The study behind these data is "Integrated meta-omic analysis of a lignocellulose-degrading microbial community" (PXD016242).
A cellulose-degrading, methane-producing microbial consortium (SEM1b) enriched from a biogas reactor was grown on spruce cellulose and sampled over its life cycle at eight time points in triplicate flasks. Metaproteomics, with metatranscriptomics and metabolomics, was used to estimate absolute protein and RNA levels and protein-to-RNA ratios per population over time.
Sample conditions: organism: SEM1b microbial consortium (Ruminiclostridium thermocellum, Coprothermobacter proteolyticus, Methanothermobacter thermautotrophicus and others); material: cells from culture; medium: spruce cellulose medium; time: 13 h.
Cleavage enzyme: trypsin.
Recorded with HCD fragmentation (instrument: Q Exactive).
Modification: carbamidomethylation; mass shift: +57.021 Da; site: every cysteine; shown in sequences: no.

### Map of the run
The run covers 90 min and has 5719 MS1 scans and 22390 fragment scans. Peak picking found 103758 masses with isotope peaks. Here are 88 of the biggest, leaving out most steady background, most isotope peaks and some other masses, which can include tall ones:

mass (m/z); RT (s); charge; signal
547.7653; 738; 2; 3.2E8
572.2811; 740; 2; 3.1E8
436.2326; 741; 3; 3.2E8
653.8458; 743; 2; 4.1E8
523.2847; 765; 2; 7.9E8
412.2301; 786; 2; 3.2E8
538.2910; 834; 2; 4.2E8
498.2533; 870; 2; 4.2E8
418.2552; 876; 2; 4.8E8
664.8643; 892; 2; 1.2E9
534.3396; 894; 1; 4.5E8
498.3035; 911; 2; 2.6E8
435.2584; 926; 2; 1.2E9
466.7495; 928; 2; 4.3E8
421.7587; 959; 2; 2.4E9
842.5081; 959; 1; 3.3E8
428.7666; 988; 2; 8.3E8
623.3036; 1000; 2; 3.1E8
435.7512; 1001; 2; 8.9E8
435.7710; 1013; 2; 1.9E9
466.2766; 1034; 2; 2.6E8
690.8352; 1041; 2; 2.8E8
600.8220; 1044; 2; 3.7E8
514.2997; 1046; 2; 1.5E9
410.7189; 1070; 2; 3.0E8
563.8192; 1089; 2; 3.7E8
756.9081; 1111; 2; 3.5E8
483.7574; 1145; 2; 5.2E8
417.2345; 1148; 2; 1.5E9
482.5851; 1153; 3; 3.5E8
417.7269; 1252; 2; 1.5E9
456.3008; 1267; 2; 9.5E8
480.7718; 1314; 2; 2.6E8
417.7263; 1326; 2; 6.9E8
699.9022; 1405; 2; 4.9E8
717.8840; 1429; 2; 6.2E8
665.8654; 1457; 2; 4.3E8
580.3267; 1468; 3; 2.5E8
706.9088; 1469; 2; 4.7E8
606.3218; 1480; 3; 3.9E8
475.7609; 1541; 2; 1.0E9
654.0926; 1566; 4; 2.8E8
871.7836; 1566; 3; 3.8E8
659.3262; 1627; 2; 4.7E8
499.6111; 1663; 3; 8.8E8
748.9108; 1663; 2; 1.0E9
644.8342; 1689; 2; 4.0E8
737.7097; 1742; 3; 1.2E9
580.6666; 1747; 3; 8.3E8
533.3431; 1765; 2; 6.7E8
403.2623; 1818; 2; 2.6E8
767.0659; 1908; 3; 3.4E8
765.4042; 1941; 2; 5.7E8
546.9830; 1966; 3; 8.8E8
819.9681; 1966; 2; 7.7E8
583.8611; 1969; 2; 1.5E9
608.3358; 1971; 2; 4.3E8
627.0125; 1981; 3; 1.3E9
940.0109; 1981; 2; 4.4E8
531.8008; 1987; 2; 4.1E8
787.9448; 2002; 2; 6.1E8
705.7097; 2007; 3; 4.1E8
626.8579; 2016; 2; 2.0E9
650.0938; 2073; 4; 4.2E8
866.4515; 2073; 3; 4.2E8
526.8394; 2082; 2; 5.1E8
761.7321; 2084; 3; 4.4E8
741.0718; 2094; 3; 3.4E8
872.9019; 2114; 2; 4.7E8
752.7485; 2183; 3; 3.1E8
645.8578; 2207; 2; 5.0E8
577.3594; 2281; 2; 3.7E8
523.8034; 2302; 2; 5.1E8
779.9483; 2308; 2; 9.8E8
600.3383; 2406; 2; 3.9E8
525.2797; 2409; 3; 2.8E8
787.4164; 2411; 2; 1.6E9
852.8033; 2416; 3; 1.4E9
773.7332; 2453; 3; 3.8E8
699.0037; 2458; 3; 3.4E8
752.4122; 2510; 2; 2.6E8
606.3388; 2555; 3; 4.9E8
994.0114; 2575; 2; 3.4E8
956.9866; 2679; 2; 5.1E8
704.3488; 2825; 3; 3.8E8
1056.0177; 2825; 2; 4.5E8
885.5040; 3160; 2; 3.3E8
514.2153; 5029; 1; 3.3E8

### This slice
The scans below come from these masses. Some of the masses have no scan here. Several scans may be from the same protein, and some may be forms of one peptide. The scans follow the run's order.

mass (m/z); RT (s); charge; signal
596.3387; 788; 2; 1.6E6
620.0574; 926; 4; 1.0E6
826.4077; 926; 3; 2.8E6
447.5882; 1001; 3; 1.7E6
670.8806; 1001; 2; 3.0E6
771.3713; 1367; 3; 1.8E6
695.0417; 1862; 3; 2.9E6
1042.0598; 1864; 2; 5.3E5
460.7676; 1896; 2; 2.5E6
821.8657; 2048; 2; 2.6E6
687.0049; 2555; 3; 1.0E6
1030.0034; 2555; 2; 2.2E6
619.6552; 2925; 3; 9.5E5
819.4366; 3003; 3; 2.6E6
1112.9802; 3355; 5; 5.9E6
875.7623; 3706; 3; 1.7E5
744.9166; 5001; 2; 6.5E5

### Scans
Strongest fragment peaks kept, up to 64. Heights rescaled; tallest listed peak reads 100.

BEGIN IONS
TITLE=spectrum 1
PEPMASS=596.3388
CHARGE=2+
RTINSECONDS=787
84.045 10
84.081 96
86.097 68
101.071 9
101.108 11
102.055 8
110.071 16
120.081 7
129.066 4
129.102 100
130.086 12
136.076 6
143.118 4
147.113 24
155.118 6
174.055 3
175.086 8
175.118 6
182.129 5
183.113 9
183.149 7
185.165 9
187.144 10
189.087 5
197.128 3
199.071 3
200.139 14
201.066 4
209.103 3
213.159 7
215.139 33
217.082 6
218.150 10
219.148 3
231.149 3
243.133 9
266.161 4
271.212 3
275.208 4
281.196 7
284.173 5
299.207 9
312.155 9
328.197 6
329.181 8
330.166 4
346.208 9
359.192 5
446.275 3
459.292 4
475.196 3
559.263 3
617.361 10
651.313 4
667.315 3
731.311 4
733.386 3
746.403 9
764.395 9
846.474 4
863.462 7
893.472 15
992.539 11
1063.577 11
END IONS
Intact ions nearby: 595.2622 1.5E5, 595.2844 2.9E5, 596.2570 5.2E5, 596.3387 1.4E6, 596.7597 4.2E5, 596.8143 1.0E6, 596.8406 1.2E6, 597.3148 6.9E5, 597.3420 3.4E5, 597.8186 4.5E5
Best candidate: KAVFEGTIQAK (very high)
Annotation: 129.102 [y1-18]; 84.081 [Imm-K-17]; 86.097 [Imm-L/I]; 147.113 [y1]; 893.472 [y8]; 200.139 [b2]; 130.086 [y1-17]; 1063.577 [y10]; 992.539 [y9]; 101.108 [a1]; 218.150 [y2]; 84.045 [Imm-E-18]; 617.361 [y6]; 346.208 [y3]; 101.071 [Imm-Q]; 746.403 [y7]; 183.113 [b2-17]; 299.207 [b3]; 329.181 [y3-17]; 102.055 [Imm-E]; 120.081 [Imm-F]; 281.196 [b3-18]; 328.197 [y3-18]; 182.129 [b2-18]; 846.474 [b8]; 459.292 [y4]; 733.386 [b7]; 446.275 [b4]; 271.212 [a3]

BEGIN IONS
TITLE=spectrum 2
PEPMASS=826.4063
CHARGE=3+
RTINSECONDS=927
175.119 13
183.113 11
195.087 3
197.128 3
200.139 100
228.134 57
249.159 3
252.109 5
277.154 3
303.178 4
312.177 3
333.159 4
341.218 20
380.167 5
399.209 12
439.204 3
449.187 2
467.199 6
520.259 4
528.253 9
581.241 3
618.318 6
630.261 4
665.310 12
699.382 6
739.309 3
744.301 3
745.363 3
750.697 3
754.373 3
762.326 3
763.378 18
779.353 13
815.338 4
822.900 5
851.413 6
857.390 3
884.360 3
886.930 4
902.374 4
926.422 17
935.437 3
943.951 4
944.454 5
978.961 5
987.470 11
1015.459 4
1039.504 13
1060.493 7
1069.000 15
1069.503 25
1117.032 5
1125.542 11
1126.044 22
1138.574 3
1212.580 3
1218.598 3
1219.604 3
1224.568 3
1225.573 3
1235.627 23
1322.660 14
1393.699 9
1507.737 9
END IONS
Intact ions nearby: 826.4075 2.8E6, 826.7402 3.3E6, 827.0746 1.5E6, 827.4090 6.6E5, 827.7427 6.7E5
Best candidate: NIIYSNAGHNASPVLFNHESHR (very high)
Annotation: 200.139 [a2]; 228.134 [b2]; 1069.503 [y19^2 isotope]; 1235.627 [y10]; 1126.044 [y20^2 isotope]; 341.218 [b3]; 926.422 [y7]; 1069.000 [y19^2]; 1322.660 [y11]; 1039.504 [y8]; 779.353 [y6]; 175.119 [y1]; 399.209 [y3]; 665.310 [y5]; 987.470 [y18^2]; 1125.542 [y20^2]; 528.253 [y4]; 1507.737 [y13]; 1393.699 [y12]; 1060.493 [y19-17^2]; 851.413 [y15^2]; 618.318 [y10^2]; 822.900 [y14^2]; 944.454 [y17^2 isotope]; 1117.032 [y20-17^2]; 978.961 [y18-17^2]; 252.109 [int(HN)]; 380.167 [int(NAGH)]; 886.930 [y16^2]; 943.951 [y17^2]; 333.159 [y5^2]; 520.259 [y8^2]; 249.159 [int(IY-28)]; 1225.573 [b12-18 isotope]; 312.177 [y2]; 1219.604 [y10-17 isotope]; 750.697 [y20^3]; 1138.574 [y9]; 1218.598 [y10-17]; 197.128 [int(PV)]; 935.437 [y17-17^2]; 762.326 [y6-17]; 754.373 [y13^2]; 277.154 [int(IY)]; 745.363 [y13-18^2]; 1224.568 [b12-18]; 195.087 [int(GH)]

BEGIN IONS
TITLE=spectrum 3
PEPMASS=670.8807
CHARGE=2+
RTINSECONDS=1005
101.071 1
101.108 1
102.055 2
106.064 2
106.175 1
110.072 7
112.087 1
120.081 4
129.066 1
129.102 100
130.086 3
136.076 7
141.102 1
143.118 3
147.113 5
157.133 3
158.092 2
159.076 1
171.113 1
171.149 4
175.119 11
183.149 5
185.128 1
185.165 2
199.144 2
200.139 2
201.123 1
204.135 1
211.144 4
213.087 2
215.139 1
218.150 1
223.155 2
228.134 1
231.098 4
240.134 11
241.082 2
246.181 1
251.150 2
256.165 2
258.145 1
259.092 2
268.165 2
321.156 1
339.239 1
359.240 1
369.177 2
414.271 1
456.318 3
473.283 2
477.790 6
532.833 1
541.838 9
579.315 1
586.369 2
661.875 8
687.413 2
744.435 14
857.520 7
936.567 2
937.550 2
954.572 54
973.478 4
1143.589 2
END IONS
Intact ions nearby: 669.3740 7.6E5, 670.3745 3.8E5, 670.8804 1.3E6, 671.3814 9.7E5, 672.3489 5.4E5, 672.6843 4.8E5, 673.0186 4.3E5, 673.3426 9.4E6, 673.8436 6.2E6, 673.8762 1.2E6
Best candidate: EEKPLGTLNAIR (very high)
Annotation: 954.572 [y9]; 744.435 [y7]; 175.119 [y1]; 240.134 [int(EK-18)]; 541.838 [y10^2]; 661.875 [precursor-18^2]; 857.520 [y8]; 477.790 [y9^2]; 183.149 [int(PL-28)]; 211.144 [int(PL)]; 231.098 [a2]; 157.133 [int(AI-28)]; 143.118 [int(LG-28)]; 936.567 [y9-18]; 687.413 [y6]; 200.139 [int(LN-28)]; 937.550 [y9-17]; 241.082 [b2-18]; 586.369 [y5]; 473.283 [y4]; 102.055 [a1]; 259.092 [b2]; 369.177 [b3-18]; 268.165 [int(PLG)]; 158.092 [y1-17]; 258.145 [int(EK)]; 532.833 [y10-18^2]; 101.108 [Imm-K]; 112.087 [Imm-R-17]; 359.240 [y3]; 579.315 [b5-18]; 185.128 [int(AI)]; 228.134 [int(LN)]; 339.239 [int(KPL)]; 171.113 [int(LG)]; 215.139 [int(TL)]; 159.076 [int(GT)]

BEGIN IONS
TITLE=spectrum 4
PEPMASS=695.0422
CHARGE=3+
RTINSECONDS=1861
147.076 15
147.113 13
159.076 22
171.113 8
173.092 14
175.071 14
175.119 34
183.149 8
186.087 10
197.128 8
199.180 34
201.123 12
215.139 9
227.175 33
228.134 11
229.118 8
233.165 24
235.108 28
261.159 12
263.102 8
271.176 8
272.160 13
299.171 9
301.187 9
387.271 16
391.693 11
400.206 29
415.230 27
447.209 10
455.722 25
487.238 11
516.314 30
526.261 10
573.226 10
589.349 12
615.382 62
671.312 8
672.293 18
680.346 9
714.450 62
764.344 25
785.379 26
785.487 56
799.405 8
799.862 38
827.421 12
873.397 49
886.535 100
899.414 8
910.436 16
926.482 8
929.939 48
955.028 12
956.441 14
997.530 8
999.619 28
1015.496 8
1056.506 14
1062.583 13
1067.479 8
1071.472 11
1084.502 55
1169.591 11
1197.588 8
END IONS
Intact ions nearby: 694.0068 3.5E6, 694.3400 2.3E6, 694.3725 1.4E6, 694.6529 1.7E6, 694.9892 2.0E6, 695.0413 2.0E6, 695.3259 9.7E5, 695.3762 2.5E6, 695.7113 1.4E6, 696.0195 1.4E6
Best candidate: SSPIRDENGQITAVVEVLR (very high)
Annotation: 886.535 [y8]; 615.382 [y5]; 714.450 [y6]; 785.487 [y7]; 1084.502 [b10]; 175.119 [y1]; 516.314 [y4]; 999.619 [y9]; 785.379 [b7]; 387.271 [y3]; 147.076 [a2]; 1056.506 [a10]; 956.441 [b9]; 173.092 [int(TA)]; 175.071 [b2]; 272.160 [int(TAV)]; 201.123 [int(VE-28)]; 955.028 [y17^2]; 1169.591 [a11]; 186.087 [int(GQ)]; 299.171 [int(GQI)]; 215.139 [int(IT)]; 229.118 [int(VE)]; 171.113 [int(AV)]; 197.128 [int(IT-18)]; 899.414 [b8]; 1067.479 [b10-17]; 1197.588 [b11]; 271.176 [y2-17]

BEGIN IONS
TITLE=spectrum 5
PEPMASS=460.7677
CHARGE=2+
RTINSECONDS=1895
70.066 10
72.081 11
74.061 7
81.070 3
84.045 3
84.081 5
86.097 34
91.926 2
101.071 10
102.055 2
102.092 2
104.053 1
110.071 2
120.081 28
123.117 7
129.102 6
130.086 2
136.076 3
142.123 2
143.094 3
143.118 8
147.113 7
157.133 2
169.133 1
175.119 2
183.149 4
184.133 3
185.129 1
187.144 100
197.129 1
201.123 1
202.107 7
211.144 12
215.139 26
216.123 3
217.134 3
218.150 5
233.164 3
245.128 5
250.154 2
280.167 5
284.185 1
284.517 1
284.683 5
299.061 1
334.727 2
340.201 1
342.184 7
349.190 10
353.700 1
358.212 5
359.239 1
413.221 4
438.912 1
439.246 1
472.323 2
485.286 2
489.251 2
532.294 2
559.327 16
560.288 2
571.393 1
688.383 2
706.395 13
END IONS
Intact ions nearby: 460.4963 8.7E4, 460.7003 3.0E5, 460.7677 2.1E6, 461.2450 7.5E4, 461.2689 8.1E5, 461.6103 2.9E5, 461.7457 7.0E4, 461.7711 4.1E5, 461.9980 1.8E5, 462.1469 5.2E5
Best candidate: TLFPLMAK (very high)
Annotation: 187.144 [a2]; 86.097 [Imm-L/I]; 120.081 [Imm-F]; 215.139 [b2]; 559.327 [y5]; 706.395 [y6]; 211.144 [int(PL)]; 349.190 [y3]; 70.066 [Imm-P]; 74.061 [a1]; 342.184 [int(PLM)]; 147.113 [y1]; 129.102 [y1-18]; 280.167 [y5^2]; 84.081 [Imm-K-17]; 245.128 [int(FP)]; 358.212 [int(LFP)]; 218.150 [y2]; 183.149 [int(PL-28)]; 413.221 [int(PLMA)]; 217.134 [int(FP-28)]; 489.251 [int(FPLM)]; 130.086 [y1-17]; 353.700 [y6^2]; 201.123 [y2-17]; 104.053 [Imm-M]; 197.129 [b2-18]

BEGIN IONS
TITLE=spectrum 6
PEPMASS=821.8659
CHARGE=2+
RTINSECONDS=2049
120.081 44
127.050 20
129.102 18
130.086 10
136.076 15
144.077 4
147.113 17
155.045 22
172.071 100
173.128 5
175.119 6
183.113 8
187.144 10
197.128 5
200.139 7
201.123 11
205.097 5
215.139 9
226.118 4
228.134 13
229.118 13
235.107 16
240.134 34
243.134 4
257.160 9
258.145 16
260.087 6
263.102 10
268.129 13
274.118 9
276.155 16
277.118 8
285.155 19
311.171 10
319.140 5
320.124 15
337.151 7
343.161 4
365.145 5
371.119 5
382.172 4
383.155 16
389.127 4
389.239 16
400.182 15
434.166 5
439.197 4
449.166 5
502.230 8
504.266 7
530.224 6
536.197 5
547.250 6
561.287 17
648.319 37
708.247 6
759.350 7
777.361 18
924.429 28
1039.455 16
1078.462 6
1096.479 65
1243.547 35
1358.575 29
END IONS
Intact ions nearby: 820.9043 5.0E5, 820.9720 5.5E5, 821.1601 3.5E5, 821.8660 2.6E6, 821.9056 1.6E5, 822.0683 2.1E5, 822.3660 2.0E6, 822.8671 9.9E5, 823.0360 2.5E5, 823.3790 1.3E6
Best candidate: GNLDFGDFESGDIEK (very high)
Annotation: 172.071 [b2]; 1096.479 [y10]; 120.081 [Imm-F]; 648.319 [y6]; 1243.547 [y11]; 1358.575 [y12]; 924.429 [y8]; 155.045 [b2-17]; 285.155 [b3]; 129.102 [y1-18]; 777.361 [y7]; 561.287 [y5]; 147.113 [y1]; 383.155 [b4-17]; 235.107 [int(DF-28)]; 389.239 [y3]; 1039.455 [y9]; 276.155 [y2]; 258.145 [y2-18]; 320.124 [int(DFG)]; 400.182 [b4]; 229.118 [int(LD)]; 268.129 [b3-17]; 228.134 [int(NL)]; 201.123 [int(LD-28)]; 130.086 [y1-17]; 263.102 [int(DF)]; 257.160 [a3]; 215.139 [int(IE-28)]; 277.118 [int(FE)]; 504.266 [y4]; 200.139 [int(NL-28)]; 759.350 [y7-18]; 530.224 [b5-17]; 260.087 [int(SGD)]; 547.250 [b5]; 1078.462 [y10-18]; 205.097 [int(FG)]; 449.166 [int(GDFE)]; 343.161 [int(NLD)]; 144.077 [a2]; 243.134 [int(IE)]; 382.172 [b4-18]; 389.127 [int(ESGD)]

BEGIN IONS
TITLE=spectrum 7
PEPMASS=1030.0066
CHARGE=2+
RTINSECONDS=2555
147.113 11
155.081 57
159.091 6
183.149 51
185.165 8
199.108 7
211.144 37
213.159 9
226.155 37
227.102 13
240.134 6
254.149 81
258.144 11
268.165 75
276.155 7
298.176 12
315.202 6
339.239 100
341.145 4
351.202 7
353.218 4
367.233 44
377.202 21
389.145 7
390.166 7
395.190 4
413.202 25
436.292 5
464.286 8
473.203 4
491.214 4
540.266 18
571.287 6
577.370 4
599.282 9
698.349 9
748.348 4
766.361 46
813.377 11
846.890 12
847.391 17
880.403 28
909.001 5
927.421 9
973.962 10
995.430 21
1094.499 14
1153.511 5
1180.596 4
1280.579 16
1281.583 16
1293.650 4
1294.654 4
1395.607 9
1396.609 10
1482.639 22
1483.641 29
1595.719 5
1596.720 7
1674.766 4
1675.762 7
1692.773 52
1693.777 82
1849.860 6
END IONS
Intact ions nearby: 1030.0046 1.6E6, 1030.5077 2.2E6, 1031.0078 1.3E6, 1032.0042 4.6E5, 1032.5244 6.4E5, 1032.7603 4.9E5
Best candidate: IPGVPISDWVDNPEYTEK (very high)
Annotation: 339.239 [a4]; 1693.777 [y14 isotope]; 254.149 [int(PGV)]; 268.165 [b3]; 155.081 [int(PG)]; 1692.773 [y14]; 183.149 [a2]; 766.361 [y6]; 367.233 [b4]; 211.144 [b2]; 1483.641 [y12 isotope]; 880.403 [y7]; 413.202 [int(PISD)]; 1482.639 [y12]; 995.430 [y8]; 377.202 [y3]; 540.266 [y4]; 847.391 [y14^2 isotope]; 1281.583 [y10 isotope]; 1280.579 [y10]; 1094.499 [y9]; 227.102 [int(PE)]; 846.890 [y14^2]; 298.176 [int(PIS)]; 147.113 [y1]; 258.144 [y2-18]; 1396.609 [y11 isotope]; 698.349 [int(PISDWV)]; 1395.607 [y11]; 599.282 [int(PISDW)]; 464.286 [b5]; 199.108 [int(PE-28)]; 1675.762 [y14-18 isotope]; 389.145 [int(SDW)]; 276.155 [y2]; 351.202 [int(PGVP)]; 1596.720 [y13 isotope]; 390.166 [int(PEY)]; 159.091 [Imm-W]; 1595.719 [y13]; 436.292 [a5]; 1294.654 [b12 isotope]; 748.348 [y6-18]; 577.370 [b6]; 1293.650 [b12]; 1674.766 [y14-18]; 341.145 [int(NPE)]; 491.214 [int(PEYT)]

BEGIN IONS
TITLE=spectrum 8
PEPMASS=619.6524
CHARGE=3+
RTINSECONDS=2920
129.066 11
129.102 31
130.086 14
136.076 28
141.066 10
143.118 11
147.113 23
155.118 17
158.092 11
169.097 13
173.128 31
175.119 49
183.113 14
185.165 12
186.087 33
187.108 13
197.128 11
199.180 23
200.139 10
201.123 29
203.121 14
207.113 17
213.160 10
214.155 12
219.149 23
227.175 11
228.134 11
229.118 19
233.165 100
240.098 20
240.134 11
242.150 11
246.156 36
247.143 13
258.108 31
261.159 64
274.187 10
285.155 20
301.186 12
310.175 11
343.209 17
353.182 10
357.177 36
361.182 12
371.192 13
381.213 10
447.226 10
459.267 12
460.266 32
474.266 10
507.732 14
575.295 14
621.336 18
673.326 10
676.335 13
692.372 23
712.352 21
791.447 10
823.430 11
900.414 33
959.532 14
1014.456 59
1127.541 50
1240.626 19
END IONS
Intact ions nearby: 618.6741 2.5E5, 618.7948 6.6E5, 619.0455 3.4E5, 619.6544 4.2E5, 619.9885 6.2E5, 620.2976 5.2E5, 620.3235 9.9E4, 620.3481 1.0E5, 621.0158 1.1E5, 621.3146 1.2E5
Best candidate: IFVEQIINGMHDWVR (very high)
Annotation: 233.165 [a2]; 261.159 [b2]; 1014.456 [y8]; 1127.541 [y9]; 175.119 [y1]; 357.177 [int(VEQ)]; 900.414 [y7]; 460.266 [y3]; 712.352 [y5]; 285.155 [int(ING)]; 1240.626 [y10]; 575.295 [y4]; 507.732 [y8^2]; 371.192 [int(EQI)]; 676.335 [y11-17^2]; 158.092 [y1-17]; 274.187 [y2]; 353.182 [int(EQI-18)]
Likely co-fragmented peptide: SFGNEDTFPAVAFIDAR [z=3] - 246.156 [y2]; 361.182 [y3]; 474.266 [y4]; 621.336 [y5]; 692.372 [y6]; 959.532 [y9]

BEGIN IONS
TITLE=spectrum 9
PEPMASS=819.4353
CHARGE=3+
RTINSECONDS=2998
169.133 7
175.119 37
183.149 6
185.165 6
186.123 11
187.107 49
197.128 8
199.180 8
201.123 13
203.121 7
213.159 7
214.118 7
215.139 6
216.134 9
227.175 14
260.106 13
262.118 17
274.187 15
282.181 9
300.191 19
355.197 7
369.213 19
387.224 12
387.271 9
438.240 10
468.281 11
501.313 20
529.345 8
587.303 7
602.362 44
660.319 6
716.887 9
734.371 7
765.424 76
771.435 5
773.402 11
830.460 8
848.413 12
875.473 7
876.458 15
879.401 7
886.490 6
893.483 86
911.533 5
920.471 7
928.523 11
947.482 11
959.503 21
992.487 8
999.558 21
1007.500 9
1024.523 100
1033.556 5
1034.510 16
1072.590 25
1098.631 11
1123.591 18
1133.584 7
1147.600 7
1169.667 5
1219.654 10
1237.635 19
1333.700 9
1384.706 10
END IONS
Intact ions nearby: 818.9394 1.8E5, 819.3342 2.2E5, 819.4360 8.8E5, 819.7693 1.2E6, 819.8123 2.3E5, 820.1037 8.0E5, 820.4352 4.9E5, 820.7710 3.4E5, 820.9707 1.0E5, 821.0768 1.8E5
Best candidate: SVISVSKEELFNVMQYTNLVR (very high)
Annotation: 1024.523 [y8]; 893.483 [y7]; 765.424 [y6]; 187.107 [b2]; 602.362 [y5]; 175.119 [y1]; 1072.590 [b10]; 959.503 [b9]; 501.313 [y4]; 369.213 [b4-18]; 300.191 [b3]; 1237.635 [y10]; 1123.591 [y9]; 262.118 [int(FN)]; 274.187 [y2]; 876.458 [y7-17]; 260.106 [int(MQ)]; 201.123 [int(IS)]; 387.224 [b4]; 186.123 [int(NV-28)]; 773.402 [b14-18^2]; 468.281 [b5-18]; 1219.654 [b11]; 1384.706 [y11]; 438.240 [y7-18^2]; 716.887 [b13^2]; 216.134 [int(SK)]; 1007.500 [y8-17]; 1333.700 [b12]; 282.181 [b3-18]; 387.271 [y3]; 830.460 [b8]; 875.473 [y7-18]; 214.118 [int(NV)]; 213.159 [int(VI)]; 185.165 [int(VI-28)]

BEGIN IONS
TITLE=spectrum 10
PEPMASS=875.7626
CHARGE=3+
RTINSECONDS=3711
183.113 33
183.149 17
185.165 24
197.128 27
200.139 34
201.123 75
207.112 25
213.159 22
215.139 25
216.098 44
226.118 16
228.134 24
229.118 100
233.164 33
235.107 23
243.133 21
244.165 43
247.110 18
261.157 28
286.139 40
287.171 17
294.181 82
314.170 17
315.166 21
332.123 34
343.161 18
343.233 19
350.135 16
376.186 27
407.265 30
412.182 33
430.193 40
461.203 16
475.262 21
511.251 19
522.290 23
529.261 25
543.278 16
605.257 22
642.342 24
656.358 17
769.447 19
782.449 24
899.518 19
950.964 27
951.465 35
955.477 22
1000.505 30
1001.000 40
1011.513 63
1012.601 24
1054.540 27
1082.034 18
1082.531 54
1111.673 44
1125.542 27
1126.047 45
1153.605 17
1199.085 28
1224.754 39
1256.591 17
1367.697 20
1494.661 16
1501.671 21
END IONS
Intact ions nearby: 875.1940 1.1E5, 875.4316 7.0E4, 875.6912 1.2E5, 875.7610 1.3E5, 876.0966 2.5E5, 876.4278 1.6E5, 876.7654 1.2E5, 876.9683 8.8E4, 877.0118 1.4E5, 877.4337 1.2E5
Best candidate: IDFSYVYRPCEAIGGDFLDIFK (very high)
Annotation: 229.118 [b2]; 294.181 [y2]; 201.123 [a2]; 1011.513 [y9]; 1126.047 [y19^2 isotope]; 1001.000 [y17^2 isotope]; 951.465 [y16^2 isotope]; 332.123 [int(DFS-18)]; 1000.505 [y17^2]; 407.265 [y3]; 1199.085 [y20^2]; 376.186 [b3]; 950.964 [y16^2]; 1125.542 [y19^2]; 782.449 [y6]; 228.134 [int(IGG)]; 522.290 [y4]; 1501.671 [b12]; 343.161 [int(IGGD)]; 1082.034 [y18^2]; 314.170 [int(EAI)]; 1256.591 [y21^2]; 350.135 [int(DFS)]

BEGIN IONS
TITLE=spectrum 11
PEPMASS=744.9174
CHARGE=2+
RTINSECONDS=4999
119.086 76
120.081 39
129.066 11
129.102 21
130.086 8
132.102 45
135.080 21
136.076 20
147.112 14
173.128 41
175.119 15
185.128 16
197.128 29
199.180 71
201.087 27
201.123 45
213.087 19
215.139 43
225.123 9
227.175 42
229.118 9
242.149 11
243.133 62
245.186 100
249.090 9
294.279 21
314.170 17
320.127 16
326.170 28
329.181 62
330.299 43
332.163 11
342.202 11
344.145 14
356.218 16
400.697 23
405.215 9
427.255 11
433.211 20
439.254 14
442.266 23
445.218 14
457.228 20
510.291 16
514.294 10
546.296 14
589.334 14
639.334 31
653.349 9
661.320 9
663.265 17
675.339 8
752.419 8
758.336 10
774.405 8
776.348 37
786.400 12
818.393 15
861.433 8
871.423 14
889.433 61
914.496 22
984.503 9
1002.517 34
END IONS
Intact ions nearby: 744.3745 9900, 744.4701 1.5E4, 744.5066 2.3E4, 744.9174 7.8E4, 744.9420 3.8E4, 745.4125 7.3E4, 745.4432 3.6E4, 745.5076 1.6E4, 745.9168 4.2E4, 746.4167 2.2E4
Best candidate: IIDDITM(+15.99)ALLEIL (very high)
Annotation: 245.186 [y2]; 199.180 [a2]; 889.433 [b8]; 132.102 [y1]; 227.175 [b2]; 1002.517 [b9]; 457.228 [b4]; 433.211 [int(ITM(+15.99)A)]; 356.218 [y3-18]; 320.127 [int(TM(+15.99)A)]; 818.393 [b7]; 871.423 [b8-18]; 344.145 [int(IDD)]; 427.255 [int(ALLE)]; 342.202 [b3]; 332.163 [int(M(+15.99)AL)]; 984.503 [b9-18]; 653.349 [b6-18]; 861.433 [a8]

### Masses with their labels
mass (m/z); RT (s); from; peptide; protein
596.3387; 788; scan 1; KAVFEGTIQAK; PAS/PAC sensor protein (A3DHD9)
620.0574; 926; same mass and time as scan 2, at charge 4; NIIYSNAGHNASPVLFNHESHR; PAS/PAC sensor protein (A3DHD9)
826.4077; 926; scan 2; NIIYSNAGHNASPVLFNHESHR; PAS/PAC sensor protein (A3DHD9)
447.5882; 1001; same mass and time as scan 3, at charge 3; EEKPLGTLNAIR; NTP transferase domain-containing protein (A0A7J4MUU9)
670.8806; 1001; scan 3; EEKPLGTLNAIR; NTP transferase domain-containing protein (A0A7J4MUU9)
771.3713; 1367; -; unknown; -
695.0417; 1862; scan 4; SSPIRDENGQITAVVEVLR; PAS/PAC sensor protein (A3DHD9)
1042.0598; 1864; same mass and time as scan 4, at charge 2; SSPIRDENGQITAVVEVLR; PAS/PAC sensor protein (A3DHD9)
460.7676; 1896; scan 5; TLFPLMAK; NTP transferase domain-containing protein (A0A7J4MUU9)
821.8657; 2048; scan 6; GNLDFGDFESGDIEK; NTP transferase domain-containing protein (A0A7J4MUU9)
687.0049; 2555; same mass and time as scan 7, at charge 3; IPGVPISDWVDNPEYTEK; PAS/PAC sensor protein (A3DHD9)
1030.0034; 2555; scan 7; IPGVPISDWVDNPEYTEK; PAS/PAC sensor protein (A3DHD9)
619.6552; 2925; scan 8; IFVEQIINGMHDWVR; PAS/PAC sensor protein (A3DHD9)
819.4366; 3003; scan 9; SVISVSKEELFNVMQYTNLVR; Type IV pilus assembly PilZ (A3DJG2)
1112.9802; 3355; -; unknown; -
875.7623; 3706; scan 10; IDFSYVYRPCEAIGGDFLDIFK; PAS/PAC sensor protein (A3DHD9)
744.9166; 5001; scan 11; IIDDITM(+15.99)ALLEIL; PAS/PAC sensor protein (A3DHD9)

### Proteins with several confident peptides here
- Scans 1, 2, 4, 7, 8, 10 and 11: 7 peptides of PAS/PAC sensor protein (Cthe_2166, A3DHD9, Acetivibrio thermocellus). These scans cover residues 18-32, 77-87, 100-118, 161-182, 255-276, 282-299 and 366-378 of its 378 residues.
- Scans 3, 5 and 6: 3 peptides of NTP transferase domain-containing protein (HA285_01030, A0A7J4MUU9, Methanothermobacter thermautotrophicus). These scans cover residues 82-93 and 175-197 of its 334 residues.